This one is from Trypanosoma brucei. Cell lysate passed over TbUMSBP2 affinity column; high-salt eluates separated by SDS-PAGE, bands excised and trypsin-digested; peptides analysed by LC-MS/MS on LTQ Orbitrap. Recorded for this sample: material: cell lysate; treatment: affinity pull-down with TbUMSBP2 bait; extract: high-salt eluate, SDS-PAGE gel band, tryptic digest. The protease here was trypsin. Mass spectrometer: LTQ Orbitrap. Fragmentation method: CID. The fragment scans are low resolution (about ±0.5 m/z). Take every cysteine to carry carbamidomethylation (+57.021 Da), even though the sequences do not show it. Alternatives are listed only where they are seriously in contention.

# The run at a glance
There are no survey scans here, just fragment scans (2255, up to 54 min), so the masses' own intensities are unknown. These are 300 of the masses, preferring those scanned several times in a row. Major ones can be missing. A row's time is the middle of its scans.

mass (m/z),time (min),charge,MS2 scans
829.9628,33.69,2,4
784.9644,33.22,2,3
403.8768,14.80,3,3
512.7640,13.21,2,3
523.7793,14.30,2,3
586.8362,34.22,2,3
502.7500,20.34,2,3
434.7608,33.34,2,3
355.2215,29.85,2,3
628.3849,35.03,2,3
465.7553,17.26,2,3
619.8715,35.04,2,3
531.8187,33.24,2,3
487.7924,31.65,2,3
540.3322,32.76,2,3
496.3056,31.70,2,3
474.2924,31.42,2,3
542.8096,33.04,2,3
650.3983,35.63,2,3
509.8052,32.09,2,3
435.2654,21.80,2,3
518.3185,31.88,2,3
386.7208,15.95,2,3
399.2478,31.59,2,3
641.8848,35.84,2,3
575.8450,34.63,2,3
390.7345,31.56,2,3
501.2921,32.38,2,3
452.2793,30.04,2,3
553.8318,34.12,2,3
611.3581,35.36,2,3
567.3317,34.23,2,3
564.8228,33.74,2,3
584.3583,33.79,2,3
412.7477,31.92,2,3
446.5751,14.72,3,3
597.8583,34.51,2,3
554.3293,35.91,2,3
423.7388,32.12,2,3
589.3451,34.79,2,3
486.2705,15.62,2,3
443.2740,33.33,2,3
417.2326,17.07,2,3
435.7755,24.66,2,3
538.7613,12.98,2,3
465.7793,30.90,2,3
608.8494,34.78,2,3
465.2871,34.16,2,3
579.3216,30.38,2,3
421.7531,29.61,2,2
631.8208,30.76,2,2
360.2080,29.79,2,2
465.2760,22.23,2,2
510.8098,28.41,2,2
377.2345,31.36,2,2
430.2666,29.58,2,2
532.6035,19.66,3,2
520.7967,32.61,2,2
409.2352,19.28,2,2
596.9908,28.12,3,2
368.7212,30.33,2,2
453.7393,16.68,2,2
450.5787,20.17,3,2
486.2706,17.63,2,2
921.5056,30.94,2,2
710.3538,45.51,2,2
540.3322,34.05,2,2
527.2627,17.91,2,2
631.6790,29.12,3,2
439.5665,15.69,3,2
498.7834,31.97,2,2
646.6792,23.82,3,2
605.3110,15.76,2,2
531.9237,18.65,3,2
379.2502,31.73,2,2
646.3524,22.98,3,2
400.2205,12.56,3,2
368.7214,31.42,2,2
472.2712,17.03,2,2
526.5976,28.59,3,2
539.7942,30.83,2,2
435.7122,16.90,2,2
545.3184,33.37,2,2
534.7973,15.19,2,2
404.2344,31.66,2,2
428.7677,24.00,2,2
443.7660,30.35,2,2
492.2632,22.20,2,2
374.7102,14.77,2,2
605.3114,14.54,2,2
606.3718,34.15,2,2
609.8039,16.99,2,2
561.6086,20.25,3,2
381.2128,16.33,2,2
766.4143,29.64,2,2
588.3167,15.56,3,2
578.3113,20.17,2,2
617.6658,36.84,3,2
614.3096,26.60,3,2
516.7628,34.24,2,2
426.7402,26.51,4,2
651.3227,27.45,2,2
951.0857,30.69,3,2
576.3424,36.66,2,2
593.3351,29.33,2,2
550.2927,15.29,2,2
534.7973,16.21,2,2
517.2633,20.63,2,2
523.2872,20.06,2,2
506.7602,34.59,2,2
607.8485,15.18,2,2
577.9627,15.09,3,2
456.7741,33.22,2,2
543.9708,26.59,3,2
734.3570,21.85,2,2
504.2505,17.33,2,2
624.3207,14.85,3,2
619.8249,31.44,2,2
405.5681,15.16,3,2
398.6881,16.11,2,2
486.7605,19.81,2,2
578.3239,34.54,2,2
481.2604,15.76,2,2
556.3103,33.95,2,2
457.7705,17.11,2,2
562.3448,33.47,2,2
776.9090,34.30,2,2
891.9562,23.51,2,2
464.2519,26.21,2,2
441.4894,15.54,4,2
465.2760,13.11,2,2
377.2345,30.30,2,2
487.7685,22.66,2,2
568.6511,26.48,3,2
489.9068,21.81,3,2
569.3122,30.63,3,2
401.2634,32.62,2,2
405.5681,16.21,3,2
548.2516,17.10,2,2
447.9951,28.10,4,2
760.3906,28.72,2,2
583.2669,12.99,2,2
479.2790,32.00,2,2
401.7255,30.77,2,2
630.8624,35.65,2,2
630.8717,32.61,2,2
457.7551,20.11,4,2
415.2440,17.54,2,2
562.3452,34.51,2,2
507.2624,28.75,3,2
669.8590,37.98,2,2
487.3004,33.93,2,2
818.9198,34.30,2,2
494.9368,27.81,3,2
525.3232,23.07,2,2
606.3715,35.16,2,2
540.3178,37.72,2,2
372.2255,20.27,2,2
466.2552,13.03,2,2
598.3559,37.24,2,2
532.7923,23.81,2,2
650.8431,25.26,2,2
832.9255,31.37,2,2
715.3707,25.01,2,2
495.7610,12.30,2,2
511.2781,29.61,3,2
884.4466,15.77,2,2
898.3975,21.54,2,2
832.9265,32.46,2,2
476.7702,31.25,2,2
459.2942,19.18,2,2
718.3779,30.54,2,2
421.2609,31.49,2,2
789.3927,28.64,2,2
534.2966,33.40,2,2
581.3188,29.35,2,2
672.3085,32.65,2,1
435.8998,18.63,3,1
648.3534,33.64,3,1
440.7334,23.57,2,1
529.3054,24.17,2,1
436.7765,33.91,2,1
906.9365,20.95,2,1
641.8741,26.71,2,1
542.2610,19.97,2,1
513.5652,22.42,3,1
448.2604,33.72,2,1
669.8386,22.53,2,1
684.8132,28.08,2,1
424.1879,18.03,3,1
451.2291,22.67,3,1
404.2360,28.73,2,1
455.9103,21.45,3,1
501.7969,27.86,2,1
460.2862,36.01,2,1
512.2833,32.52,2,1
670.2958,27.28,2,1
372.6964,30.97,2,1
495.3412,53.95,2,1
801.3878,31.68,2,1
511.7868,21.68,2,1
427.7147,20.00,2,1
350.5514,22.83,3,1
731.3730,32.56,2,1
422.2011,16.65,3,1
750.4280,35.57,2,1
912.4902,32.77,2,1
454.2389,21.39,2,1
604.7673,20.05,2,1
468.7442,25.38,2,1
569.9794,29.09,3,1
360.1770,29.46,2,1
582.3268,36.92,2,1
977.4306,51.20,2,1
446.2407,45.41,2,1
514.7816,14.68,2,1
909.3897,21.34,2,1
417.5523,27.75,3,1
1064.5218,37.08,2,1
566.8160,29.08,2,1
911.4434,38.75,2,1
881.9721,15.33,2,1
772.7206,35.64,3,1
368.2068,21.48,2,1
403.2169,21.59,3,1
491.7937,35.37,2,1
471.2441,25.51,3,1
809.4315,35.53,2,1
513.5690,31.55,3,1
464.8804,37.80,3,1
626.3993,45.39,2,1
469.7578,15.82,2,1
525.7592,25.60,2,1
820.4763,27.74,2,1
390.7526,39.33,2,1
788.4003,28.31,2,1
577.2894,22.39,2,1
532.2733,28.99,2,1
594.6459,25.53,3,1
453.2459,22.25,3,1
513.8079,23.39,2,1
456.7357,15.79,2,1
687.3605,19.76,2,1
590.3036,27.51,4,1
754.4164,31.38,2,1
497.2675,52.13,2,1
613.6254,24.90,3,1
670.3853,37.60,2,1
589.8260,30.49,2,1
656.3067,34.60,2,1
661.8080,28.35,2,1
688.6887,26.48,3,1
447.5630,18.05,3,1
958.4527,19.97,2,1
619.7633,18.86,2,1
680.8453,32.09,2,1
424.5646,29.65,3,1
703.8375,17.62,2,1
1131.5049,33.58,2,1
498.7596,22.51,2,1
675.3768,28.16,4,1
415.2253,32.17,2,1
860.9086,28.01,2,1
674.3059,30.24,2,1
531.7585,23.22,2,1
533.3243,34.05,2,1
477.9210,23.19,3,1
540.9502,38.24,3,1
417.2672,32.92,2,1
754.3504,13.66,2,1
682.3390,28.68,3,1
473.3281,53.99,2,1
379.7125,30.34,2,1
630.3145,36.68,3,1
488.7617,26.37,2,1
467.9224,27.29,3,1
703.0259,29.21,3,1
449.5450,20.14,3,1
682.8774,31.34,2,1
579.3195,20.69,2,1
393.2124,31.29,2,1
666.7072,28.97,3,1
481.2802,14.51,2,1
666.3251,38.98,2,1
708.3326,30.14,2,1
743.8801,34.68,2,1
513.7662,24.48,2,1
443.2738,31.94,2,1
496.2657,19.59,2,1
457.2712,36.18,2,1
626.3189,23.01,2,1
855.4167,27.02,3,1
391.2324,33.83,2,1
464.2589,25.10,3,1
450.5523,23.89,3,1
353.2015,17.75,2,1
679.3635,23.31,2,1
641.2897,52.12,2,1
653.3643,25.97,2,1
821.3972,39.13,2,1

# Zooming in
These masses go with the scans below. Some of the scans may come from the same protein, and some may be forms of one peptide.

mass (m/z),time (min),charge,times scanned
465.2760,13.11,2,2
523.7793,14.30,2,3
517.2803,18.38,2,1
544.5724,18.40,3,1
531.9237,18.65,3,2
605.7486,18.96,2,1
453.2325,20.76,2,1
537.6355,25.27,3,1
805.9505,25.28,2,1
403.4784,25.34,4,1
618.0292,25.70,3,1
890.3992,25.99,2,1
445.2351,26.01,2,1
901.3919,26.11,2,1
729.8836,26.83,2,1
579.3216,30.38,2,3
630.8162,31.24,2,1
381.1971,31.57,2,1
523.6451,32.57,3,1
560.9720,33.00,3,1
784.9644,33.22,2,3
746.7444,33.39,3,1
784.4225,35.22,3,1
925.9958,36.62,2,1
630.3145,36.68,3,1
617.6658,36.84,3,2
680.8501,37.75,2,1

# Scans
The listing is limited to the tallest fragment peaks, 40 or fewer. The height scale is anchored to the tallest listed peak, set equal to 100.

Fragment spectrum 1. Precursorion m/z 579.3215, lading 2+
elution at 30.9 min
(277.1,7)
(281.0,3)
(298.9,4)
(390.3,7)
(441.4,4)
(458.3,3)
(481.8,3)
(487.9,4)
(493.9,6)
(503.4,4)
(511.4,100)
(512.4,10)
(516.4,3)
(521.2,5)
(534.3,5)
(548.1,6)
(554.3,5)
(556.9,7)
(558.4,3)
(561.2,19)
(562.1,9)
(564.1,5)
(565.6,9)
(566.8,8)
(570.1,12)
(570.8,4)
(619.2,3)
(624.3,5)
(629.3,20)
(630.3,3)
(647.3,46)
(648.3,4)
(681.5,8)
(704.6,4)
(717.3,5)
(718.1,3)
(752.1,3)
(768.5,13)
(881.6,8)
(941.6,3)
Interpreted peaks: {"y5": 511.4, "y6 +I": 624.3, "y7 +G": 681.5, "y8 +S": 768.5, "y9 +L": 881.6, "y9²⁺": 441.4, "b2 +FE": 277.1, "b3 +L": 390.3, "b5 +SG": 534.3, "b6 +I": 647.3, "b5-H2O": 516.4, "b6-H2O": 629.3, "precursor-H2O²⁺": 570.1, "y5 iso1": 512.4, "b6-H2O iso1": 630.3, "b6 iso1": 648.3}
Best candidate: FELSGIPPAAR
Est. probability: 99%
Source protein: Glucose-regulated protein 78, putative (Tb11.02.5450, Q384Q5)

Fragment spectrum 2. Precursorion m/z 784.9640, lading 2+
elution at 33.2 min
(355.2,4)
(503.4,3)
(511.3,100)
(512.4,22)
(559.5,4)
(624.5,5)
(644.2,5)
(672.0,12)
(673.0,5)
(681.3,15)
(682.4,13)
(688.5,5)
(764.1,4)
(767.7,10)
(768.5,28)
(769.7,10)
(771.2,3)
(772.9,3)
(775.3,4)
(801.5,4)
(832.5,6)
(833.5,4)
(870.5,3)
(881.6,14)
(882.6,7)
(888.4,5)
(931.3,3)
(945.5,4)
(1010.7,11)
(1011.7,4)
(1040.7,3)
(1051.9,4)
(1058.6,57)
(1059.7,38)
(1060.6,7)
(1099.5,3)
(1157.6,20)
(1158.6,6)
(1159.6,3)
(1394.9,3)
Compared with scan 1, this peptide measures about 411.29 Da heavier. Recurring here: that scan's y5, y6, y7, y8 and y9. Moved by the same mass: that scan's b2 to 688.5 (b6 here), b3 to 801.5 (b7 here), b5 to 945.5 (b9 here), b6 to 1058.6 (b10 here).
Interpreted peaks: {"y5": 511.3, "y6 +I": 624.5, "y7 +G": 681.3, "y8 +S": 768.5, "y9 +L": 881.6, "y10 +E": 1010.7, "y11 +F": 1157.6, "y13²⁺ +GK": 672.0, "b5": 559.5, "b6 +E": 688.5, "b7 +L": 801.5, "b8 +S": 888.4, "b9 +G": 945.5, "b10 +I": 1058.6, "b14": 1394.9, "b8-H2O": 870.5, "b10-H2O": 1040.7, "y5 iso1": 512.4, "y8 iso1": 769.7, "y9 iso1": 882.6, "y10 iso1": 1011.7, "b10 iso1": 1059.7, "y11 iso1": 1158.6}
Best candidate: LLGKFELSGIPPAAR
Est. probability: 99%
Source protein: Glucose-regulated protein 78, putative (Tb11.02.5450, Q384Q5)

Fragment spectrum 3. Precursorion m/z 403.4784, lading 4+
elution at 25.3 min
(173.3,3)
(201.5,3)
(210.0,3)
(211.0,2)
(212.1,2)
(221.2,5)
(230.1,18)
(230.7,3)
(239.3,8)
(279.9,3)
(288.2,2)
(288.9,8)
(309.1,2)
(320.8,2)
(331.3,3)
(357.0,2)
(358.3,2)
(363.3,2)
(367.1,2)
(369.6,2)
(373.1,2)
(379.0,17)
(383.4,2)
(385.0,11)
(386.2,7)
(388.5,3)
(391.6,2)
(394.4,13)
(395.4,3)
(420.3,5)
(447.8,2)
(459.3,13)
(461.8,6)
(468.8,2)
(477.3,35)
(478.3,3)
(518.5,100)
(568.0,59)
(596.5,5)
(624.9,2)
Interpreted peaks: {"y3 +STR": 363.3, "y4 +G": 420.3, "y5 +G": 477.3, "y5²⁺": 239.3, "b3 +KSD": 331.3, "b8²⁺": 461.8, "b9²⁺ +L": 518.5, "b10²⁺ +V": 568.0, "b10³⁺": 379.0, "b11²⁺ +G": 596.5, "y5-H2O": 459.3, "y5 iso1": 478.3}
Best candidate: KSDIHEIVLVGGSTR
Est. probability: 99%
Source protein: Glucose-regulated protein 78, putative (Tb11.02.5450, Q384Q5)

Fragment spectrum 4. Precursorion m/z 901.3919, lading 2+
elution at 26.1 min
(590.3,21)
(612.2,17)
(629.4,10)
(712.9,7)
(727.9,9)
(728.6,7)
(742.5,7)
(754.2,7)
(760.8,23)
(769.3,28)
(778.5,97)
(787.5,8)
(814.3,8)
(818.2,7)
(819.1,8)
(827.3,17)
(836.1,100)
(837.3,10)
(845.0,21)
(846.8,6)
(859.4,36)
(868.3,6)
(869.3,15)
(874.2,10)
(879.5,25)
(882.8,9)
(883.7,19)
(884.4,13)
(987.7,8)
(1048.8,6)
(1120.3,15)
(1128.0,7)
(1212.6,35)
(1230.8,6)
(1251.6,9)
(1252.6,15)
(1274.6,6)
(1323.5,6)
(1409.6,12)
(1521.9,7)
Interpreted peaks: nothing assigned
Best candidate: no reliable match

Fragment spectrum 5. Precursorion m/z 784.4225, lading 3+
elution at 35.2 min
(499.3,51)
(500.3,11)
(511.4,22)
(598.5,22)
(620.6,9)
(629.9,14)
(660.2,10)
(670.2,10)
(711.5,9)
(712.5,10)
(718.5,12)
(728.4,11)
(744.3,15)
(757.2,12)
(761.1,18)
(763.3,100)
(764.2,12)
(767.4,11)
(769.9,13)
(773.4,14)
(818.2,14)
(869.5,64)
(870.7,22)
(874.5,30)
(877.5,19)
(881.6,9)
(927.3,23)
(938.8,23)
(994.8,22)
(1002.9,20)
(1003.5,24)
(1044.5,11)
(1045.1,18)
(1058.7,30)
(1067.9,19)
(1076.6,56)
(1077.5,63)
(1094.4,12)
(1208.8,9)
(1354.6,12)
Interpreted peaks: {"y4": 499.3, "y5 +V": 598.5, "y6 +L": 711.5, "y8 +GT": 869.5, "y15²⁺": 874.5, "y16²⁺ +E": 938.8, "y17²⁺ +E": 1002.9, "y18²⁺ +F": 1076.6, "b6": 718.5, "b9 +NM[+15.9949]D": 1094.4, "b11 +LF": 1354.6, "b15²⁺": 877.5, "b16²⁺ +V": 927.3, "b9-NH3": 1077.5, "y4 iso1": 500.3}
Best candidate: AKFEELNM[+15.9949]DLFKGTLVPVQR
Est. probability: 99%
Source protein: Glucose-regulated protein 78, putative (Tb11.02.5450, Q384Q5)

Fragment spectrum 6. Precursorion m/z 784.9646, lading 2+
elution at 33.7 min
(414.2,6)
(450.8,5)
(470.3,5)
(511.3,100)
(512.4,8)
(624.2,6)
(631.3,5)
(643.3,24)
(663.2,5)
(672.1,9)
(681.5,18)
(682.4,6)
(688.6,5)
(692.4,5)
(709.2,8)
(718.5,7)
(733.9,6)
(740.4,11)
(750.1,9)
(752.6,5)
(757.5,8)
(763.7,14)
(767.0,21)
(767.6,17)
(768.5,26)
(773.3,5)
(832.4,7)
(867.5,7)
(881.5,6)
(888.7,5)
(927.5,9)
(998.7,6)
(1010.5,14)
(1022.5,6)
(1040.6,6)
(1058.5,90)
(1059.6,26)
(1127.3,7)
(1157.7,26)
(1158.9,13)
Same precursor as scan 2. Recurring here: scan 2's b10, y5, y7, y8, y9, y10, y11 and y13²⁺.
Interpreted peaks: {"y4": 414.2, "y5 +P": 511.3, "y7 +GI": 681.5, "y8 +S": 768.5, "y9 +L": 881.5, "y10 +E": 1010.5, "y11 +F": 1157.7, "y12²⁺ +K": 643.3, "y13²⁺ +G": 672.1, "b8": 888.7, "b10 +GI": 1058.5, "b9-H2O": 927.5, "b10-H2O": 1040.6, "y5 iso1": 512.4, "y7 iso1": 682.4, "b10 iso1": 1059.6, "y11 iso1": 1158.9}
Best candidate: LLGKFELSGIPPAAR
Est. probability: 99%
Source protein: Glucose-regulated protein 78, putative (Tb11.02.5450, Q384Q5)

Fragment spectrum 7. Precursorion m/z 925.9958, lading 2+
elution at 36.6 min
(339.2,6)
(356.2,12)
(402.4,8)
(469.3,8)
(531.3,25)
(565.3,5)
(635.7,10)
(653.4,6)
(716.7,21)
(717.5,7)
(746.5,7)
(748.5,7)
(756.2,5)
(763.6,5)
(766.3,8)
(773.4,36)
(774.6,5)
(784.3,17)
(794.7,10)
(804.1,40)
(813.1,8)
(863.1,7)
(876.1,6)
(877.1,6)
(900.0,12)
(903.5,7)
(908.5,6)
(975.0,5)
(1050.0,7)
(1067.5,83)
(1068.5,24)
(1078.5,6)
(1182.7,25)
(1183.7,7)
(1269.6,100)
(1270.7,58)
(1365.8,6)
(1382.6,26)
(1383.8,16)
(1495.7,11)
Interpreted peaks: {"y3 +LNR": 402.4, "y4 +E": 531.3, "y7 +GGK": 773.4, "y9 +FF": 1067.5, "y10 +D": 1182.7, "y11 +S": 1269.6, "y11²⁺": 635.7, "y12 +I": 1382.6, "y13 +L": 1495.7, "y13²⁺": 748.5, "b3 +VQQ": 356.2, "b4 +L": 469.3, "b7 +ISD": 784.3, "b9 +FF": 1078.5, "y12-NH3": 1365.8, "b3-NH3": 339.2, "b5-NH3": 565.3, "b7-H2O": 766.3, "y6 or b13-H2O²⁺": 716.7, "y7 iso1": 774.6, "y9 iso1": 1068.5, "y10 iso1": 1183.7, "y11 iso1": 1270.7}
Best candidate: VQQLISDFFGGKELNR
Est. probability: 99%
Source protein: Glucose-regulated protein 78, putative (Tb11.02.5450, Q384Q5)

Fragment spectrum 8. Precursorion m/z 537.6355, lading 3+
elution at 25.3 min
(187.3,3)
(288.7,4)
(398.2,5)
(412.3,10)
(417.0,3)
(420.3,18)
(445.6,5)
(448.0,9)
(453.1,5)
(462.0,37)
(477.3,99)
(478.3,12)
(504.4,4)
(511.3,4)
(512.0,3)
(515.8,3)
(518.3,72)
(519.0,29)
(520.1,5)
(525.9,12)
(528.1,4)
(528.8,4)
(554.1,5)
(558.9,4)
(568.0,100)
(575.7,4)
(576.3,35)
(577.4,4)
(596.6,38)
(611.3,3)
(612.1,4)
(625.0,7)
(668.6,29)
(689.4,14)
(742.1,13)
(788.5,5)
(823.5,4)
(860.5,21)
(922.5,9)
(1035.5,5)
The same neutral mass as scan 3, at another charge and at about the same time. The peaks in common include that scan's b8²⁺, b9²⁺, b10²⁺, b11²⁺, y4 and y5.
Interpreted peaks: {"y4": 420.3, "y5 +G": 477.3, "y6 +V": 576.3, "y6²⁺": 288.7, "y7 +L": 689.4, "y8 +V": 788.5, "y10²⁺ +EI": 515.8, "y14²⁺": 742.1, "b7": 823.5, "b7²⁺": 412.3, "b8 +V": 922.5, "b8²⁺": 462.0, "b9 +L": 1035.5, "b9²⁺": 518.3, "b10²⁺ +V": 568.0, "b11²⁺ +G": 596.6, "b12²⁺ +G": 625.0, "b13²⁺ +S": 668.6, "b10-H2O²⁺": 558.9, "y5 iso1": 478.3, "y6 iso1": 577.4}
Best candidate: KSDIHEIVLVGGSTR
Est. probability: 99%
Source protein: Glucose-regulated protein 78, putative (Tb11.02.5450, Q384Q5)

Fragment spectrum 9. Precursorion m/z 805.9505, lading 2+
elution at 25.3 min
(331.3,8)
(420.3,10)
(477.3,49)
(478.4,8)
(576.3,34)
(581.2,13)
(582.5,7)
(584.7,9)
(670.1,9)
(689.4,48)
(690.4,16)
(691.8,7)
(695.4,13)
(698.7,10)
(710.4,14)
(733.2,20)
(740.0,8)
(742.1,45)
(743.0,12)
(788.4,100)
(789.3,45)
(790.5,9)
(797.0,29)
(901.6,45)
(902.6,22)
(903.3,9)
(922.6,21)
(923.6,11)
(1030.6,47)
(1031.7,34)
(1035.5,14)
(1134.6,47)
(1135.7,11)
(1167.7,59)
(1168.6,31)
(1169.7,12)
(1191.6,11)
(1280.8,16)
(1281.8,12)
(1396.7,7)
Same neutral mass as scan 8, in a different charge state and at about the same time. Shared peaks include scan 8's b8, b9, y4, y5, y6, y7, y8 and y14²⁺.
Interpreted peaks: {"y4": 420.3, "y5 +G": 477.3, "y6 +V": 576.3, "y7 +L": 689.4, "y8 +V": 788.4, "y9 +I": 901.6, "y10 +E": 1030.6, "y11 +H": 1167.7, "y11²⁺": 584.7, "y12 +I": 1280.8, "y13²⁺ +D": 698.7, "y14²⁺ +S": 742.1, "b3 +KSD": 331.3, "b5 +IH": 581.2, "b6 +E": 710.4, "b8 +IV": 922.6, "b9 +L": 1035.5, "b10 +V": 1134.6, "b11 +G": 1191.6, "y14-H2O²⁺": 733.2, "precursor-H2O²⁺": 797.0, "y5 iso1": 478.4, "y7 iso1": 690.4, "y8 iso1": 789.3, "y9 iso1": 902.6, "b8 iso1": 923.6, "y10 iso1": 1031.7, "b10 iso1": 1135.7, "y11 iso1": 1168.6, "y12 iso1": 1281.8}
Best candidate: KSDIHEIVLVGGSTR
Est. probability: 99%
Source protein: Glucose-regulated protein 78, putative (Tb11.02.5450, Q384Q5)

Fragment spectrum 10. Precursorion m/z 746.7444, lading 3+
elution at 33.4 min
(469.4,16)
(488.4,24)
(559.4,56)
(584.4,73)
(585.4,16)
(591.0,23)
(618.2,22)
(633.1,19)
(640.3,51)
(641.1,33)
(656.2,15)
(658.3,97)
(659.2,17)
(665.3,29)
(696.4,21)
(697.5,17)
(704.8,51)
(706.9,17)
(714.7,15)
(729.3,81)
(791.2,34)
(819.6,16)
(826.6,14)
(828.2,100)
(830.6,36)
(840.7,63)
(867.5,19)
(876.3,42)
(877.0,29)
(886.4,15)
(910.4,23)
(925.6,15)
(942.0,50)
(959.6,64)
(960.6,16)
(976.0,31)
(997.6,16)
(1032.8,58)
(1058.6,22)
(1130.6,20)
Interpreted peaks: {"y4": 488.4, "y5 +A": 559.4, "y6 +V": 658.3, "y7 +A": 729.3, "y8 +T": 830.6, "y9 +E": 959.6, "y10 +V": 1058.6, "y16²⁺": 828.2, "y18²⁺ +LD": 942.0, "b5": 469.4, "b6 +D": 584.4, "b9 +PND": 910.4, "b13²⁺": 640.3, "b14²⁺ +E": 704.8, "b16²⁺ +TA": 791.2, "b17²⁺ +V": 840.7, "b18²⁺ +A": 876.3, "b20²⁺ +EA": 976.0, "b21²⁺ +I": 1032.8, "y13-H2O²⁺": 656.2, "b12²⁺ or y17³⁺": 591.0, "y13²⁺ or y19-H2O³⁺": 665.3, "b6 iso1": 585.4, "y6 iso1": 659.2, "y9 iso1": 960.6}
Best candidate: LGGKLDPNDKAAVETAVAEAIR
Est. probability: 99%
Source protein: Glucose-regulated protein 78, putative (Tb11.02.5450, Q384Q5)

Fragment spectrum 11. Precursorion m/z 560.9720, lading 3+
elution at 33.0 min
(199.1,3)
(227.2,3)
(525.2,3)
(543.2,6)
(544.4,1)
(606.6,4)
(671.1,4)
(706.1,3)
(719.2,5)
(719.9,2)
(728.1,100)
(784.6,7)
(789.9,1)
Interpreted peaks: {"y13²⁺": 671.1, "y14²⁺ +N": 728.1, "y15²⁺ +I": 784.6, "b2 +II": 227.2, "a2": 199.1}
Best candidate: IINEPTAAAIAYGLNK and a sodium ion in place of a proton (+21.982 Da), position not fixed by the fragments
Est. probability: 40%
Source protein: Glucose-regulated protein 78, putative (Tb11.02.5450, Q384Q5), if the peptide is right

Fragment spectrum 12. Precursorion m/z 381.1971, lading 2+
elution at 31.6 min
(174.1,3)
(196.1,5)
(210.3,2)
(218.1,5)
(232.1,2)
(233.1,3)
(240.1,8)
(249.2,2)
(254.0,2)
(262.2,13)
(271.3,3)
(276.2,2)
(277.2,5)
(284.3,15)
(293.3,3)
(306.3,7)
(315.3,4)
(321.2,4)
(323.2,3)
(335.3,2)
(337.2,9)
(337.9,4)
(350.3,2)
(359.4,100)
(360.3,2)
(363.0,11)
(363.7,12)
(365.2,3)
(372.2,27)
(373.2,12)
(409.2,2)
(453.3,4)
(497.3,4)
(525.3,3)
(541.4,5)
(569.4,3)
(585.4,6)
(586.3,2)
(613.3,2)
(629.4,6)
Interpreted peaks: nothing assigned
Best candidate: no confident match

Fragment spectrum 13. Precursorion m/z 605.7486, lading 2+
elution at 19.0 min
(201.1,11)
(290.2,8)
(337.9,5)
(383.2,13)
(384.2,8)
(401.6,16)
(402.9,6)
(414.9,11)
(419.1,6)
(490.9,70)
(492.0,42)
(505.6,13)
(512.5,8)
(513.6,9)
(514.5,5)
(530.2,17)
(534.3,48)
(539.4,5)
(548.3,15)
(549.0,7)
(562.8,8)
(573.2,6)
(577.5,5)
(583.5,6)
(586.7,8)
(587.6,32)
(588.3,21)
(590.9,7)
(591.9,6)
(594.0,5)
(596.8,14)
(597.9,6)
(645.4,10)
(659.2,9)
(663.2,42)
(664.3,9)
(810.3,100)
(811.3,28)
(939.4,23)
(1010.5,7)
Interpreted peaks: {"y2 +DR": 290.2, "y3 +E": 419.1, "y4 +D": 534.3, "y5 +E": 663.2, "y6 +F": 810.3, "y7 +E": 939.4, "y8 +A": 1010.5, "b2 +EA": 201.1, "b5 +AEF": 548.3, "b4-H2O": 383.2, "b5-H2O": 530.2, "precursor-H2O²⁺": 596.8, "y5 iso1": 664.3, "y6 iso1": 811.3}
Best candidate: EAAEFEDEDR
Est. probability: 99%
Source protein: Glucose-regulated protein 78, putative (Tb11.02.5450, Q384Q5)

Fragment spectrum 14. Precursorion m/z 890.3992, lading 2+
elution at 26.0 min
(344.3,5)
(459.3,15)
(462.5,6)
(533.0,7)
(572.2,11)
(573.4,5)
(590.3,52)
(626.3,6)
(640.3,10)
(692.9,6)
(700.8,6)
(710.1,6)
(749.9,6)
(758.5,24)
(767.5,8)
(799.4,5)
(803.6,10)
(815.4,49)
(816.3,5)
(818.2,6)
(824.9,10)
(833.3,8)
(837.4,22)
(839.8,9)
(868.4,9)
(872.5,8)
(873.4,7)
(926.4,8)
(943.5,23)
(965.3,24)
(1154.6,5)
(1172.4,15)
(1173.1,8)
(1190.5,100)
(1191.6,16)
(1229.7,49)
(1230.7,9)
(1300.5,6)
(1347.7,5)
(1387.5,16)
Interpreted peaks: {"y5": 590.3, "y7 +PQ": 815.4, "y8 +K": 943.5, "y11 +GGD": 1172.4, "y12 +G": 1229.7, "y13 +A": 1300.5, "y14 +S": 1387.5, "y16²⁺ +YQ": 839.8, "b9": 837.4, "b10 +K": 965.3, "b12 +PQ": 1190.5, "b14²⁺ +PM": 710.1, "b15²⁺ +D": 767.5, "b16²⁺ +D": 824.9, "y3-H2O": 344.3, "y5-H2O": 572.2, "y8-NH3": 926.4, "y11-H2O": 1154.6, "b4-H2O": 462.5, "y15²⁺ or b15-H2O²⁺": 758.5, "y7 iso1": 816.3, "b12 iso1": 1191.6, "y12 iso1": 1230.7}
Best candidate: TYQSAGGGDKPQPMDDL
Est. probability: 99%
Source protein: Glucose-regulated protein 78, putative (Tb11.02.5450, Q384Q5)

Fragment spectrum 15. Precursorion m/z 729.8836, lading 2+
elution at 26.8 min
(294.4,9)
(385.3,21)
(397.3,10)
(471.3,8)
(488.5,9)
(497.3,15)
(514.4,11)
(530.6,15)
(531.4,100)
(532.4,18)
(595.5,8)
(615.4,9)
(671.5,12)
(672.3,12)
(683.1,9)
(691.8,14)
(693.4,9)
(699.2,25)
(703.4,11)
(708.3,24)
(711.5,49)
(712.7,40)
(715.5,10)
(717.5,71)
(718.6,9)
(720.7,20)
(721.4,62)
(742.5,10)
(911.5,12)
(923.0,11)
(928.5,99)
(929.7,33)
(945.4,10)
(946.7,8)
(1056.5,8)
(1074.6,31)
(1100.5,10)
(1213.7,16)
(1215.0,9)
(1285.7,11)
Interpreted peaks: {"y5": 531.4, "y7 +AD": 717.5, "y9 +LD": 945.4, "y10 +E": 1074.6, "y11²⁺ +D": 595.5, "b3 +RLD": 385.3, "b6 +ELD": 742.5, "b8 +AD": 928.5, "b10 +TA": 1100.5, "b11 +L": 1213.7, "y10-H2O": 1056.5, "y12-NH3": 1285.7, "b4-NH3": 497.3, "b8-NH3": 911.5, "b4 or y5-NH3": 514.4, "y5 iso1": 532.4, "y7 iso1": 718.6, "b8 iso1": 929.7}
Best candidate: RLDELDADTALAR
Est. probability: 99%
Source protein: ABC transporter, putative (Tb10.61.0840, Q387W0)

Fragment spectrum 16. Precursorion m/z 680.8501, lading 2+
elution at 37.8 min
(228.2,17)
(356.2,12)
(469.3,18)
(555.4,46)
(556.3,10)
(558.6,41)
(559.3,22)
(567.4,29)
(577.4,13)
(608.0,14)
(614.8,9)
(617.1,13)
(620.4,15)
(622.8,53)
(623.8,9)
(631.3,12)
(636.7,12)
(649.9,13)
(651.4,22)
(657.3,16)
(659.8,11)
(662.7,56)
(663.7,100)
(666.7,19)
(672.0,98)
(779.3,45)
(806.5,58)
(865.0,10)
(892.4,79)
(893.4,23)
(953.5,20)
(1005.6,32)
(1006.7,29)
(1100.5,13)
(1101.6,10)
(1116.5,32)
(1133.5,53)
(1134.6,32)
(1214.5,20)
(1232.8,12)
Relative to scan 7, the neutral mass is about 490.29 Da lighter. The peaks in common include that scan's b3 and b4. Shifted by that mass: that scan's y11 to 779.3 (y7 here), y12 to 892.4 (y8 here), y13 to 1005.6 (y9 here).
Interpreted peaks: {"y5": 555.4, "y7 +SD[+21.9819]": 779.3, "y8 +I": 892.4, "y9 +L": 1005.6, "y10 +Q": 1133.5, "y10²⁺": 567.4, "y11²⁺ +Q": 631.3, "b2 +VQ": 228.2, "b3 +Q": 356.2, "b4 +L": 469.3, "b7 +ISD[+21.9819]": 806.5, "b8 +F": 953.5, "b9 +F": 1100.5, "b11 +GG": 1214.5, "y10-NH3": 1116.5, "b6-H2O": 651.4, "precursor-H2O²⁺": 672.0, "y5 iso1": 556.3, "y8 iso1": 893.4, "b9 iso1": 1101.6, "y10 iso1": 1134.6}
Best candidate: VQQLISDFFGGK plus a sodium ion in place of a proton (+21.982 Da), site not determined
Est. probability: 90%
Source protein: Glucose-regulated protein 78, putative (Tb11.02.5450, Q384Q5)

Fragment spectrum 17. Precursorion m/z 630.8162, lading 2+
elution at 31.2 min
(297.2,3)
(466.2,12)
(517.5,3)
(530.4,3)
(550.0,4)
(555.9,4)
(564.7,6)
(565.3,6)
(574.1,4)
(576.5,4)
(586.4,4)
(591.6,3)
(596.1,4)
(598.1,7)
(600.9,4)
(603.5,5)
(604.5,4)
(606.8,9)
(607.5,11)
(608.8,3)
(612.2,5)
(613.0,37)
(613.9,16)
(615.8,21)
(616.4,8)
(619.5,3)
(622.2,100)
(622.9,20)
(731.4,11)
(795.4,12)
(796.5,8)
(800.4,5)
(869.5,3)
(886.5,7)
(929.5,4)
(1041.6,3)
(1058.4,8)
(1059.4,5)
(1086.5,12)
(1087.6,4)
Interpreted peaks: {"y7": 795.4, "y9²⁺ +LE[+21.9819]": 530.4, "b4": 466.2, "b8": 886.5, "b10 +SL": 1086.5, "y9-H2O": 1041.6, "b3-H2O": 297.2, "b8-NH3": 869.5, "a10": 1058.4, "precursor-H2O²⁺": 622.2, "y7 iso1": 796.5, "b10 iso1": 1087.6}
Best candidate: NSLESVAYSLR + a sodium ion in place of a proton (+21.982 Da) (site open)
Est. probability: 90%
Source protein: Glucose-regulated protein 78, putative (Tb11.02.5450, Q384Q5)

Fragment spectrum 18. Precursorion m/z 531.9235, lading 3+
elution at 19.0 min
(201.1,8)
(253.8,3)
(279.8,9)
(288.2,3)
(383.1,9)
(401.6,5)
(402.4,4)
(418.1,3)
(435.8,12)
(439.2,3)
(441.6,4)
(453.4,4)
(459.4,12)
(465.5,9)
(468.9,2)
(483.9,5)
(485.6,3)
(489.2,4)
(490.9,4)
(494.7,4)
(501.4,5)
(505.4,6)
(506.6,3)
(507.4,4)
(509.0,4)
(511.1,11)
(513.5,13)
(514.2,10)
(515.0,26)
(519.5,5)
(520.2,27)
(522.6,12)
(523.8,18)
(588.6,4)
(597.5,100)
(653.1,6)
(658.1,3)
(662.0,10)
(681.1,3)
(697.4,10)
Interpreted peaks: {"y4²⁺": 279.8, "y7²⁺ +DED": 459.4, "y8²⁺ +E": 523.8, "y9²⁺ +F": 597.5, "y10²⁺ +E": 662.0, "y11²⁺ +A": 697.4, "y11³⁺": 465.5, "b2 +EA": 201.1, "b4-H2O": 383.1, "a5": 520.2}
Best candidate: EAAEFEDEDRKVR
Est. probability: 99%
Source protein: Glucose-regulated protein 78, putative (Tb11.02.5450, Q384Q5)

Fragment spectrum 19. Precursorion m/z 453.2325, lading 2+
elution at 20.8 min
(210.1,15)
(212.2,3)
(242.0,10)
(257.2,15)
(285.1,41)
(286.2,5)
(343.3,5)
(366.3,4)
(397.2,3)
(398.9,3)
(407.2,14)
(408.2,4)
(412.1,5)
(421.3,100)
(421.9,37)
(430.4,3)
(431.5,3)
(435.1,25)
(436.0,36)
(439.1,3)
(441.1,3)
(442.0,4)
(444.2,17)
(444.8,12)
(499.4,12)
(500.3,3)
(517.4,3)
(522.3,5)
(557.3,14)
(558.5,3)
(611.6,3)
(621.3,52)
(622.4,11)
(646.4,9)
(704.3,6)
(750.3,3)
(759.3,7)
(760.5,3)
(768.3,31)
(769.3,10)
Interpreted peaks: {"y3 +M[+15.9949]LK": 407.2, "y4 +D": 522.3, "y5 +V": 621.3, "y6 +F": 768.3, "b2 +HF": 285.1, "b4 +VD": 499.4, "b5 +M[+15.9949]": 646.4, "b6 +L": 759.3, "y6-H2O": 750.3, "b3-H2O": 366.3, "a2": 257.2, "precursor-H2O²⁺": 444.2, "y3 iso1": 408.2, "b4 iso1": 500.3, "y5 iso1": 622.4, "b6 iso1": 760.5, "y6 iso1": 769.3}
Best candidate: HFVDM[+15.9949]LK
Est. probability: 99%
Source protein: Glucose-regulated protein 78, putative (Tb11.02.5450, Q384Q5)

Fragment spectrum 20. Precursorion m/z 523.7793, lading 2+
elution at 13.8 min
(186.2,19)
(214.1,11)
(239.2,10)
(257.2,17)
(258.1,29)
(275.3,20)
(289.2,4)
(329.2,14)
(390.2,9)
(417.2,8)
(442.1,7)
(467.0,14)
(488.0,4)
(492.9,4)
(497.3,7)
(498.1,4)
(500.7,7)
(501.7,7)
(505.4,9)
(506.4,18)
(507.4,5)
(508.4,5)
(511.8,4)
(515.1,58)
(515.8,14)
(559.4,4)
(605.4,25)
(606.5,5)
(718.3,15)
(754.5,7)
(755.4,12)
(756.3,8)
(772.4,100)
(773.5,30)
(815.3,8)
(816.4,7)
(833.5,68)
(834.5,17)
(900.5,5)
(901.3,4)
Interpreted peaks: {"y2 +QK": 275.3, "y3 +D": 390.2, "y5 +SK": 605.4, "y6 +I": 718.3, "y7 +D": 833.5, "y7²⁺": 417.2, "y8²⁺ +V": 467.0, "b2 +NV": 214.1, "b3 +D": 329.2, "b4 +I": 442.1, "b7 +SKD": 772.4, "b8 +Q": 900.5, "y2-H2O": 257.2, "y2-NH3": 258.1, "y7-H2O": 815.3, "b7-NH3": 755.4, "a2": 186.2, "precursor-H2O²⁺": 515.1, "y5 iso1": 606.5, "b7 iso1": 773.5, "y7 iso1": 834.5, "b8 iso1": 901.3}
Best candidate: NVDISKDQK
Est. probability: 99%
Source protein: Glucose-regulated protein 78, putative (Tb11.02.5450, Q384Q5)

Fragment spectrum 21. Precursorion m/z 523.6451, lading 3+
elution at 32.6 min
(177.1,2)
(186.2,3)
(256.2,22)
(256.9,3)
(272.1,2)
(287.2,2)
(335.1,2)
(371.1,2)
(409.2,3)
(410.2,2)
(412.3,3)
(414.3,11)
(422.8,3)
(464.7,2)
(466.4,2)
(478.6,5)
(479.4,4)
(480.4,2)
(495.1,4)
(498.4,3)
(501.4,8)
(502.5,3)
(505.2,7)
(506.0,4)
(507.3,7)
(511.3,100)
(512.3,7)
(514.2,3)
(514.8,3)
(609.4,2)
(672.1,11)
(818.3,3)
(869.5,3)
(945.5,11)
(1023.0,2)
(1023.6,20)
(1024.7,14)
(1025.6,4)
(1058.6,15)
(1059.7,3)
Same neutral mass as scan 2, in a different charge state. The peaks in common include scan 2's b9, b10, y5 and y13²⁺.
Interpreted peaks: {"y4": 414.3, "y5 +P": 511.3, "y13²⁺": 672.1, "b4": 412.3, "b9": 945.5, "b10 +I": 1058.6, "a3 or y5²⁺": 256.2, "y5 iso1": 512.3, "b10 iso1": 1059.7}
Best candidate: LLGKFELSGIPPAAR
Est. probability: 90%
Source protein: Glucose-regulated protein 78, putative (Tb11.02.5450, Q384Q5)

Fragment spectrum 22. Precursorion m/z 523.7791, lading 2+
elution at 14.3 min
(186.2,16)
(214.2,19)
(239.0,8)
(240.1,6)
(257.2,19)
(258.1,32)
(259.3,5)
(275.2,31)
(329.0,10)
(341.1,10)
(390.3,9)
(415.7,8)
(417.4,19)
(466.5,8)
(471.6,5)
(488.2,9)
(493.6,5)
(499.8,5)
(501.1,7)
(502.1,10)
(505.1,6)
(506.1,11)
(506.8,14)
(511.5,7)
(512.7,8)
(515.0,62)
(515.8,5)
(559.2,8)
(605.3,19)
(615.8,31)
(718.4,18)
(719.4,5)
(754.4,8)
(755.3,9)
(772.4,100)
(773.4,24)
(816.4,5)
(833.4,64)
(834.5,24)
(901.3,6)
The same precursor as scan 20. The peaks in common include scan 20's b3, b7, y2, y3, y5, y6, y7 and y7²⁺.
Interpreted peaks: {"y2 +QK": 275.2, "y3 +D": 390.3, "y5 +SK": 605.3, "y6 +I": 718.4, "y7 +D": 833.4, "y7²⁺": 417.4, "b2 +NV": 214.2, "b3 +D": 329.0, "b7": 772.4, "y2-H2O": 257.2, "y2-NH3": 258.1, "y7-NH3": 816.4, "b7-H2O": 754.4, "b7-NH3": 755.3, "a2": 186.2, "precursor-H2O²⁺": 515.0, "y6 iso1": 719.4, "b7 iso1": 773.4, "y7 iso1": 834.5}
Best candidate: NVDISKDQK
Est. probability: 99%
Source protein: Glucose-regulated protein 78, putative (Tb11.02.5450, Q384Q5)

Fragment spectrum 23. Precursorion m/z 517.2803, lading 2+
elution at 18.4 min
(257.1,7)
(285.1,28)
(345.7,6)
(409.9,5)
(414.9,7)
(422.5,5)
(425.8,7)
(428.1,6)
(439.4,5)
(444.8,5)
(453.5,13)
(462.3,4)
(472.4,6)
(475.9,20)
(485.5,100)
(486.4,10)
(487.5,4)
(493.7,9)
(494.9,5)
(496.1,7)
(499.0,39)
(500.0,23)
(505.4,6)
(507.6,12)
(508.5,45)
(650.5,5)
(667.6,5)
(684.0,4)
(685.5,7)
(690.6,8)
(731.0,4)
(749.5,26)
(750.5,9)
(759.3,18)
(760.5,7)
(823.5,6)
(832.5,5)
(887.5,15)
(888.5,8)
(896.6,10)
Compared with scan 19, this peptide measures about 128.10 Da heavier. Recurring here: scan 19's b2, b4 and b6. Shifted by that mass: scan 19's y4 to 650.5 (y5 here), y5 to 749.5 (y6 here), y6 to 896.6 (y7 here).
Interpreted peaks: {"y5": 650.5, "y6 +V": 749.5, "y7 +F": 896.6, "b2 +HF": 285.1, "b4 +VD": 499.0, "b6 +M[+15.9949]L": 759.3, "b7 +K": 887.5, "precursor-H2O²⁺": 508.5, "y6 iso1": 750.5, "b7 iso1": 888.5}
Best candidate: HFVDM[+15.9949]LKK
Est. probability: 95%
Source protein: Glucose-regulated protein 78, putative (Tb11.02.5450, Q384Q5)

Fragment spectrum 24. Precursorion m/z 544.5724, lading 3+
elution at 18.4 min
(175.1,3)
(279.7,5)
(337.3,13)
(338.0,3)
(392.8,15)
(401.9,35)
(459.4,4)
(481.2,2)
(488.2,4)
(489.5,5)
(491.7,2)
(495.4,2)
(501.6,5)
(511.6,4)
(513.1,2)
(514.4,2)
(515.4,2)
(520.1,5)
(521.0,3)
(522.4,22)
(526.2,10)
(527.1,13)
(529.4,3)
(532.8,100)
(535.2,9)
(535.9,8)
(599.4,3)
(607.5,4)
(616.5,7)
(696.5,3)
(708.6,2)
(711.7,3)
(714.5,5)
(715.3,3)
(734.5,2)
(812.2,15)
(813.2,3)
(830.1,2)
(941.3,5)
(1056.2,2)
Compared with scan 18, the neutral mass is about 37.95 Da heavier. Recurring here: scan 18's y4²⁺ and y7²⁺. Shifted by that mass, divided by the ion's charge: scan 18's y9²⁺ to 616.5.
Interpreted peaks: {"y1 +R": 175.1, "y4²⁺ +RKV": 279.7, "y5²⁺ +D": 337.3, "y6²⁺ +E": 401.9, "y7²⁺ +D": 459.4, "y9²⁺ +FE[+37.9469]": 616.5, "b7": 830.1, "y6-H2O²⁺": 392.8, "b7-H2O": 812.2, "b8-H2O": 941.3, "b7-H2O iso1": 813.2}
Best candidate: EAAEFEDEDRKVR and a calcium ion in place of two protons (+37.947 Da), position not fixed by the fragments
Est. probability: 90%
Source protein: Glucose-regulated protein 78, putative (Tb11.02.5450, Q384Q5)

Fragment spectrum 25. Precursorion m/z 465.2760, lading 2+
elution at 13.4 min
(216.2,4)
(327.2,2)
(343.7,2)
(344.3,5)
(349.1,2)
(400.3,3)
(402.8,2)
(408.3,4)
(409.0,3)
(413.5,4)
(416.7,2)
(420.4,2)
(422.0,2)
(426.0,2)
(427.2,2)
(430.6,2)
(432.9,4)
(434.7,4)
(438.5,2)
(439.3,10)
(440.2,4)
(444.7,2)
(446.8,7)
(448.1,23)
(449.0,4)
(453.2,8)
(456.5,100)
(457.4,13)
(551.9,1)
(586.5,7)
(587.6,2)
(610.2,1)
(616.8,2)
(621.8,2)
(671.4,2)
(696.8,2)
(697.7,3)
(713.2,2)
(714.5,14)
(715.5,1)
Interpreted peaks: {"y5": 586.5, "y6 +Q": 714.5, "y7²⁺ +T": 408.3, "b2 +NT": 216.2, "b3 +Q": 344.3, "b3-NH3": 327.2, "b4-H2O": 439.3, "precursor-H2O²⁺": 456.5, "b4-H2O iso1": 440.2, "y5 iso1": 587.6, "y6 iso1": 715.5}
Best candidate: NTQIPTKK
Est. probability: 95%
Source protein: Glucose-regulated protein 78, putative (Tb11.02.5450, Q384Q5)

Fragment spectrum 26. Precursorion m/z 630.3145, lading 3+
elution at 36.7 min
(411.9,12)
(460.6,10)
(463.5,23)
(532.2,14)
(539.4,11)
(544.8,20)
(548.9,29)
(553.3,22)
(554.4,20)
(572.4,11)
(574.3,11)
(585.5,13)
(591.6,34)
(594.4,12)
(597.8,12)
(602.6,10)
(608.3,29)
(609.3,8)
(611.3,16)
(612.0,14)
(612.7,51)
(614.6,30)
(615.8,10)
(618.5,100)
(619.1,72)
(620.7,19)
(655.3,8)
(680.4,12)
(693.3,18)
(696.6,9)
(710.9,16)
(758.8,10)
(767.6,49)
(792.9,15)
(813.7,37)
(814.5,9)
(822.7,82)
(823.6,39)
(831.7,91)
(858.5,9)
Interpreted peaks: {"y12²⁺": 710.9, "y13²⁺ +L": 767.6, "y14²⁺ +Q": 831.7}
Best candidate: VQQLISDFFGGKELNR + a calcium ion in place of two protons (+37.947 Da) (site open)
Est. probability: 40%
Source protein: Glucose-regulated protein 78, putative (Tb11.02.5450, Q384Q5), if the peptide is right

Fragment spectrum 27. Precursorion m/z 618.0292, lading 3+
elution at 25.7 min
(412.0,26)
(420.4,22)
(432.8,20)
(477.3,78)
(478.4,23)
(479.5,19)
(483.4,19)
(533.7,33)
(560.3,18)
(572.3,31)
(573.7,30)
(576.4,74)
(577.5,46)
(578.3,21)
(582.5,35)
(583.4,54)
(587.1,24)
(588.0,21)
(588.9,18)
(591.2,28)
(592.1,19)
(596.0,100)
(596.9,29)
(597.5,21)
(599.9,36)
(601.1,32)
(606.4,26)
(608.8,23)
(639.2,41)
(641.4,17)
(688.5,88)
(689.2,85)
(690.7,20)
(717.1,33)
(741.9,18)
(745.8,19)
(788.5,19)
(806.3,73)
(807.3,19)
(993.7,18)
Compared with scan 9, this peptide measures about 241.18 Da heavier. Shared peaks include that scan's y4, y5, y6, y7, y8 and y14²⁺. Shifted by that mass: scan 9's b3 to 572.3 (b5 here).
Interpreted peaks: {"y4": 420.4, "y5 +G": 477.3, "y6 +V": 576.4, "y7 +L": 689.2, "y8 +V": 788.5, "y14²⁺": 741.9, "y15²⁺ +K": 806.3, "b5": 572.3, "b7²⁺ +IH": 412.0, "b10²⁺ +EIV": 582.5, "b11²⁺ +L": 639.2, "b12²⁺ +V": 688.5, "b13²⁺ +G": 717.1, "b14²⁺ +G": 745.8, "b16³⁺ +ST": 560.3, "y5 iso1": 478.4}
Best candidate: LKKSDIHEIVLVGGSTR
Est. probability: 99%
Source protein: Glucose-regulated protein 78, putative (Tb11.02.5450, Q384Q5)

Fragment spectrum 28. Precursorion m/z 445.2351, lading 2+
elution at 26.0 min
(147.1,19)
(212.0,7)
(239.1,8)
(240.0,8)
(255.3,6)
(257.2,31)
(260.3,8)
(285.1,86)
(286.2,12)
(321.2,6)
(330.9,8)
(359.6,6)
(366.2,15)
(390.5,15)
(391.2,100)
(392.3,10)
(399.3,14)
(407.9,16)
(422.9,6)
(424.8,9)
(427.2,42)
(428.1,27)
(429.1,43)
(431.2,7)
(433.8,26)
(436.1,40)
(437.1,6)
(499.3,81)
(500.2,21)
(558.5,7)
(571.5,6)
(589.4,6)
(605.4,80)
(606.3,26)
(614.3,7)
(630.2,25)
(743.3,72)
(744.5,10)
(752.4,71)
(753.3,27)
Relative to scan 19, this peptide measures about 15.99 Da lighter. The peaks in common include that scan's b2 and b4. Moved by the same mass: that scan's b5 to 630.2, b6 to 743.3, y3 to 391.2, y5 to 605.4, y6 to 752.4.
Interpreted peaks: {"y1 +K": 147.1, "y2 +L": 260.3, "y3 +M": 391.2, "y5 +VD": 605.4, "y6 +F": 752.4, "b2 +HF": 285.1, "b4 +VD": 499.3, "b5 +M": 630.2, "b6 +L": 743.3, "b3-H2O": 366.2, "a2": 257.2, "precursor-H2O²⁺": 436.1, "y3 iso1": 392.3, "b4 iso1": 500.2, "y5 iso1": 606.3, "b6 iso1": 744.5, "y6 iso1": 753.3}
Best candidate: HFVDMLK
Est. probability: 98%
Source protein: Glucose-regulated protein 78, putative (Tb11.02.5450, Q384Q5)

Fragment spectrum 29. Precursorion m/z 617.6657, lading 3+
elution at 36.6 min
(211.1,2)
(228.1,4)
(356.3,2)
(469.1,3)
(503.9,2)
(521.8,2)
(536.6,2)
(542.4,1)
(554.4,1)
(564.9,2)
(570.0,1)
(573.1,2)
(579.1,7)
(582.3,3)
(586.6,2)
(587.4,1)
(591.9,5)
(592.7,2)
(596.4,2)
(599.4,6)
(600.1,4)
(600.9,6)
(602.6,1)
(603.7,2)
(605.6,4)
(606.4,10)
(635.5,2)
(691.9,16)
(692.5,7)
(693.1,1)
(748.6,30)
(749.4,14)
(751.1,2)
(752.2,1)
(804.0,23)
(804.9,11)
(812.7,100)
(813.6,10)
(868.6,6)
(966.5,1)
The same neutral mass as scan 7, in a different charge state and at about the same time. The peaks in common include scan 7's b4, y11²⁺ and y13²⁺.
Interpreted peaks: {"y10²⁺": 591.9, "y11²⁺ +S": 635.5, "y12²⁺ +I": 691.9, "y13²⁺ +L": 748.6, "y14²⁺ +Q": 812.7, "b2 +VQ": 228.1, "b4 +QL": 469.1, "b5 +I": 582.3}
Best candidate: VQQLISDFFGGKELNR
Est. probability: 90%
Source protein: Glucose-regulated protein 78, putative (Tb11.02.5450, Q384Q5)

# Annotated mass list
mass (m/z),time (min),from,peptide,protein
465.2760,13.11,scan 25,NTQIPTKK,"Glucose-regulated protein 78, putative (Q384Q5)"
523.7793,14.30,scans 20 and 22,NVDISKDQK,"Glucose-regulated protein 78, putative (Q384Q5)"
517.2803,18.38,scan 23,HFVDM[+15.9949]LKK,"Glucose-regulated protein 78, putative (Q384Q5)"
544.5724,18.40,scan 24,"EAAEFEDEDRKVR and a calcium ion in place of two protons (+37.947 Da), position not fixed by the fragments","Glucose-regulated protein 78, putative (Q384Q5)"
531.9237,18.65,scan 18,EAAEFEDEDRKVR,"Glucose-regulated protein 78, putative (Q384Q5)"
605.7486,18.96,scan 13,EAAEFEDEDR,"Glucose-regulated protein 78, putative (Q384Q5)"
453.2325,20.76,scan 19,HFVDM[+15.9949]LK,"Glucose-regulated protein 78, putative (Q384Q5)"
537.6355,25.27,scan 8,KSDIHEIVLVGGSTR,"Glucose-regulated protein 78, putative (Q384Q5)"
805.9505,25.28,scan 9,KSDIHEIVLVGGSTR,"Glucose-regulated protein 78, putative (Q384Q5)"
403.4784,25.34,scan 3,KSDIHEIVLVGGSTR,"Glucose-regulated protein 78, putative (Q384Q5)"
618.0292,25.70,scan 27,LKKSDIHEIVLVGGSTR,"Glucose-regulated protein 78, putative (Q384Q5)"
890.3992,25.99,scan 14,TYQSAGGGDKPQPMDDL,"Glucose-regulated protein 78, putative (Q384Q5)"
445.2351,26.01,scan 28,HFVDMLK,"Glucose-regulated protein 78, putative (Q384Q5)"
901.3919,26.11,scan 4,unknown,-
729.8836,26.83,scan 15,RLDELDADTALAR,"ABC transporter, putative (Q387W0)"
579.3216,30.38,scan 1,FELSGIPPAAR,"Glucose-regulated protein 78, putative (Q384Q5)"
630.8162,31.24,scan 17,NSLESVAYSLR + a sodium ion in place of a proton (+21.982 Da) (site open),"Glucose-regulated protein 78, putative (Q384Q5)"
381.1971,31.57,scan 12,unknown,-
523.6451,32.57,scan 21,LLGKFELSGIPPAAR,"Glucose-regulated protein 78, putative (Q384Q5)"
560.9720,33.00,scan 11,IINEPTAAAIAYGLNK + a sodium ion in place of a proton (+21.982 Da) (site open) (only a guess),"Glucose-regulated protein 78, putative (Q384Q5), if the peptide is right"
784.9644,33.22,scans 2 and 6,LLGKFELSGIPPAAR,"Glucose-regulated protein 78, putative (Q384Q5)"
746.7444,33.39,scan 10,LGGKLDPNDKAAVETAVAEAIR,"Glucose-regulated protein 78, putative (Q384Q5)"
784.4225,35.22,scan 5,AKFEELNM[+15.9949]DLFKGTLVPVQR,"Glucose-regulated protein 78, putative (Q384Q5)"
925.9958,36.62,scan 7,VQQLISDFFGGKELNR,"Glucose-regulated protein 78, putative (Q384Q5)"
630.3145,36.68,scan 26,VQQLISDFFGGKELNR with a calcium ion in place of two protons (+37.947 Da); the site is not settled (only a guess),"Glucose-regulated protein 78, putative (Q384Q5), if the peptide is right"
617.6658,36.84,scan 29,VQQLISDFFGGKELNR,"Glucose-regulated protein 78, putative (Q384Q5)"
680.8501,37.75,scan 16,"VQQLISDFFGGK and a sodium ion in place of a proton (+21.982 Da), position not fixed by the fragments","Glucose-regulated protein 78, putative (Q384Q5)"

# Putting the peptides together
- Scans 1, 2, 3, 5, 6, 7, 8, 9, 10, 13, 14, 16, 17, 18, 19, 20, 21, 22, 23, 24, 25, 27, 28 and 29: 16 peptides of Glucose-regulated protein 78, putative (Tb11.02.5450, Q384Q5). These scans cover residues 267-274, 277-285, 327-346, 353-369, 373-388, 443-450, 481-495, 547-559, 566-576, 585-606 and 637-653 of its 653 residues. Scans 11 and 26 may belong here too.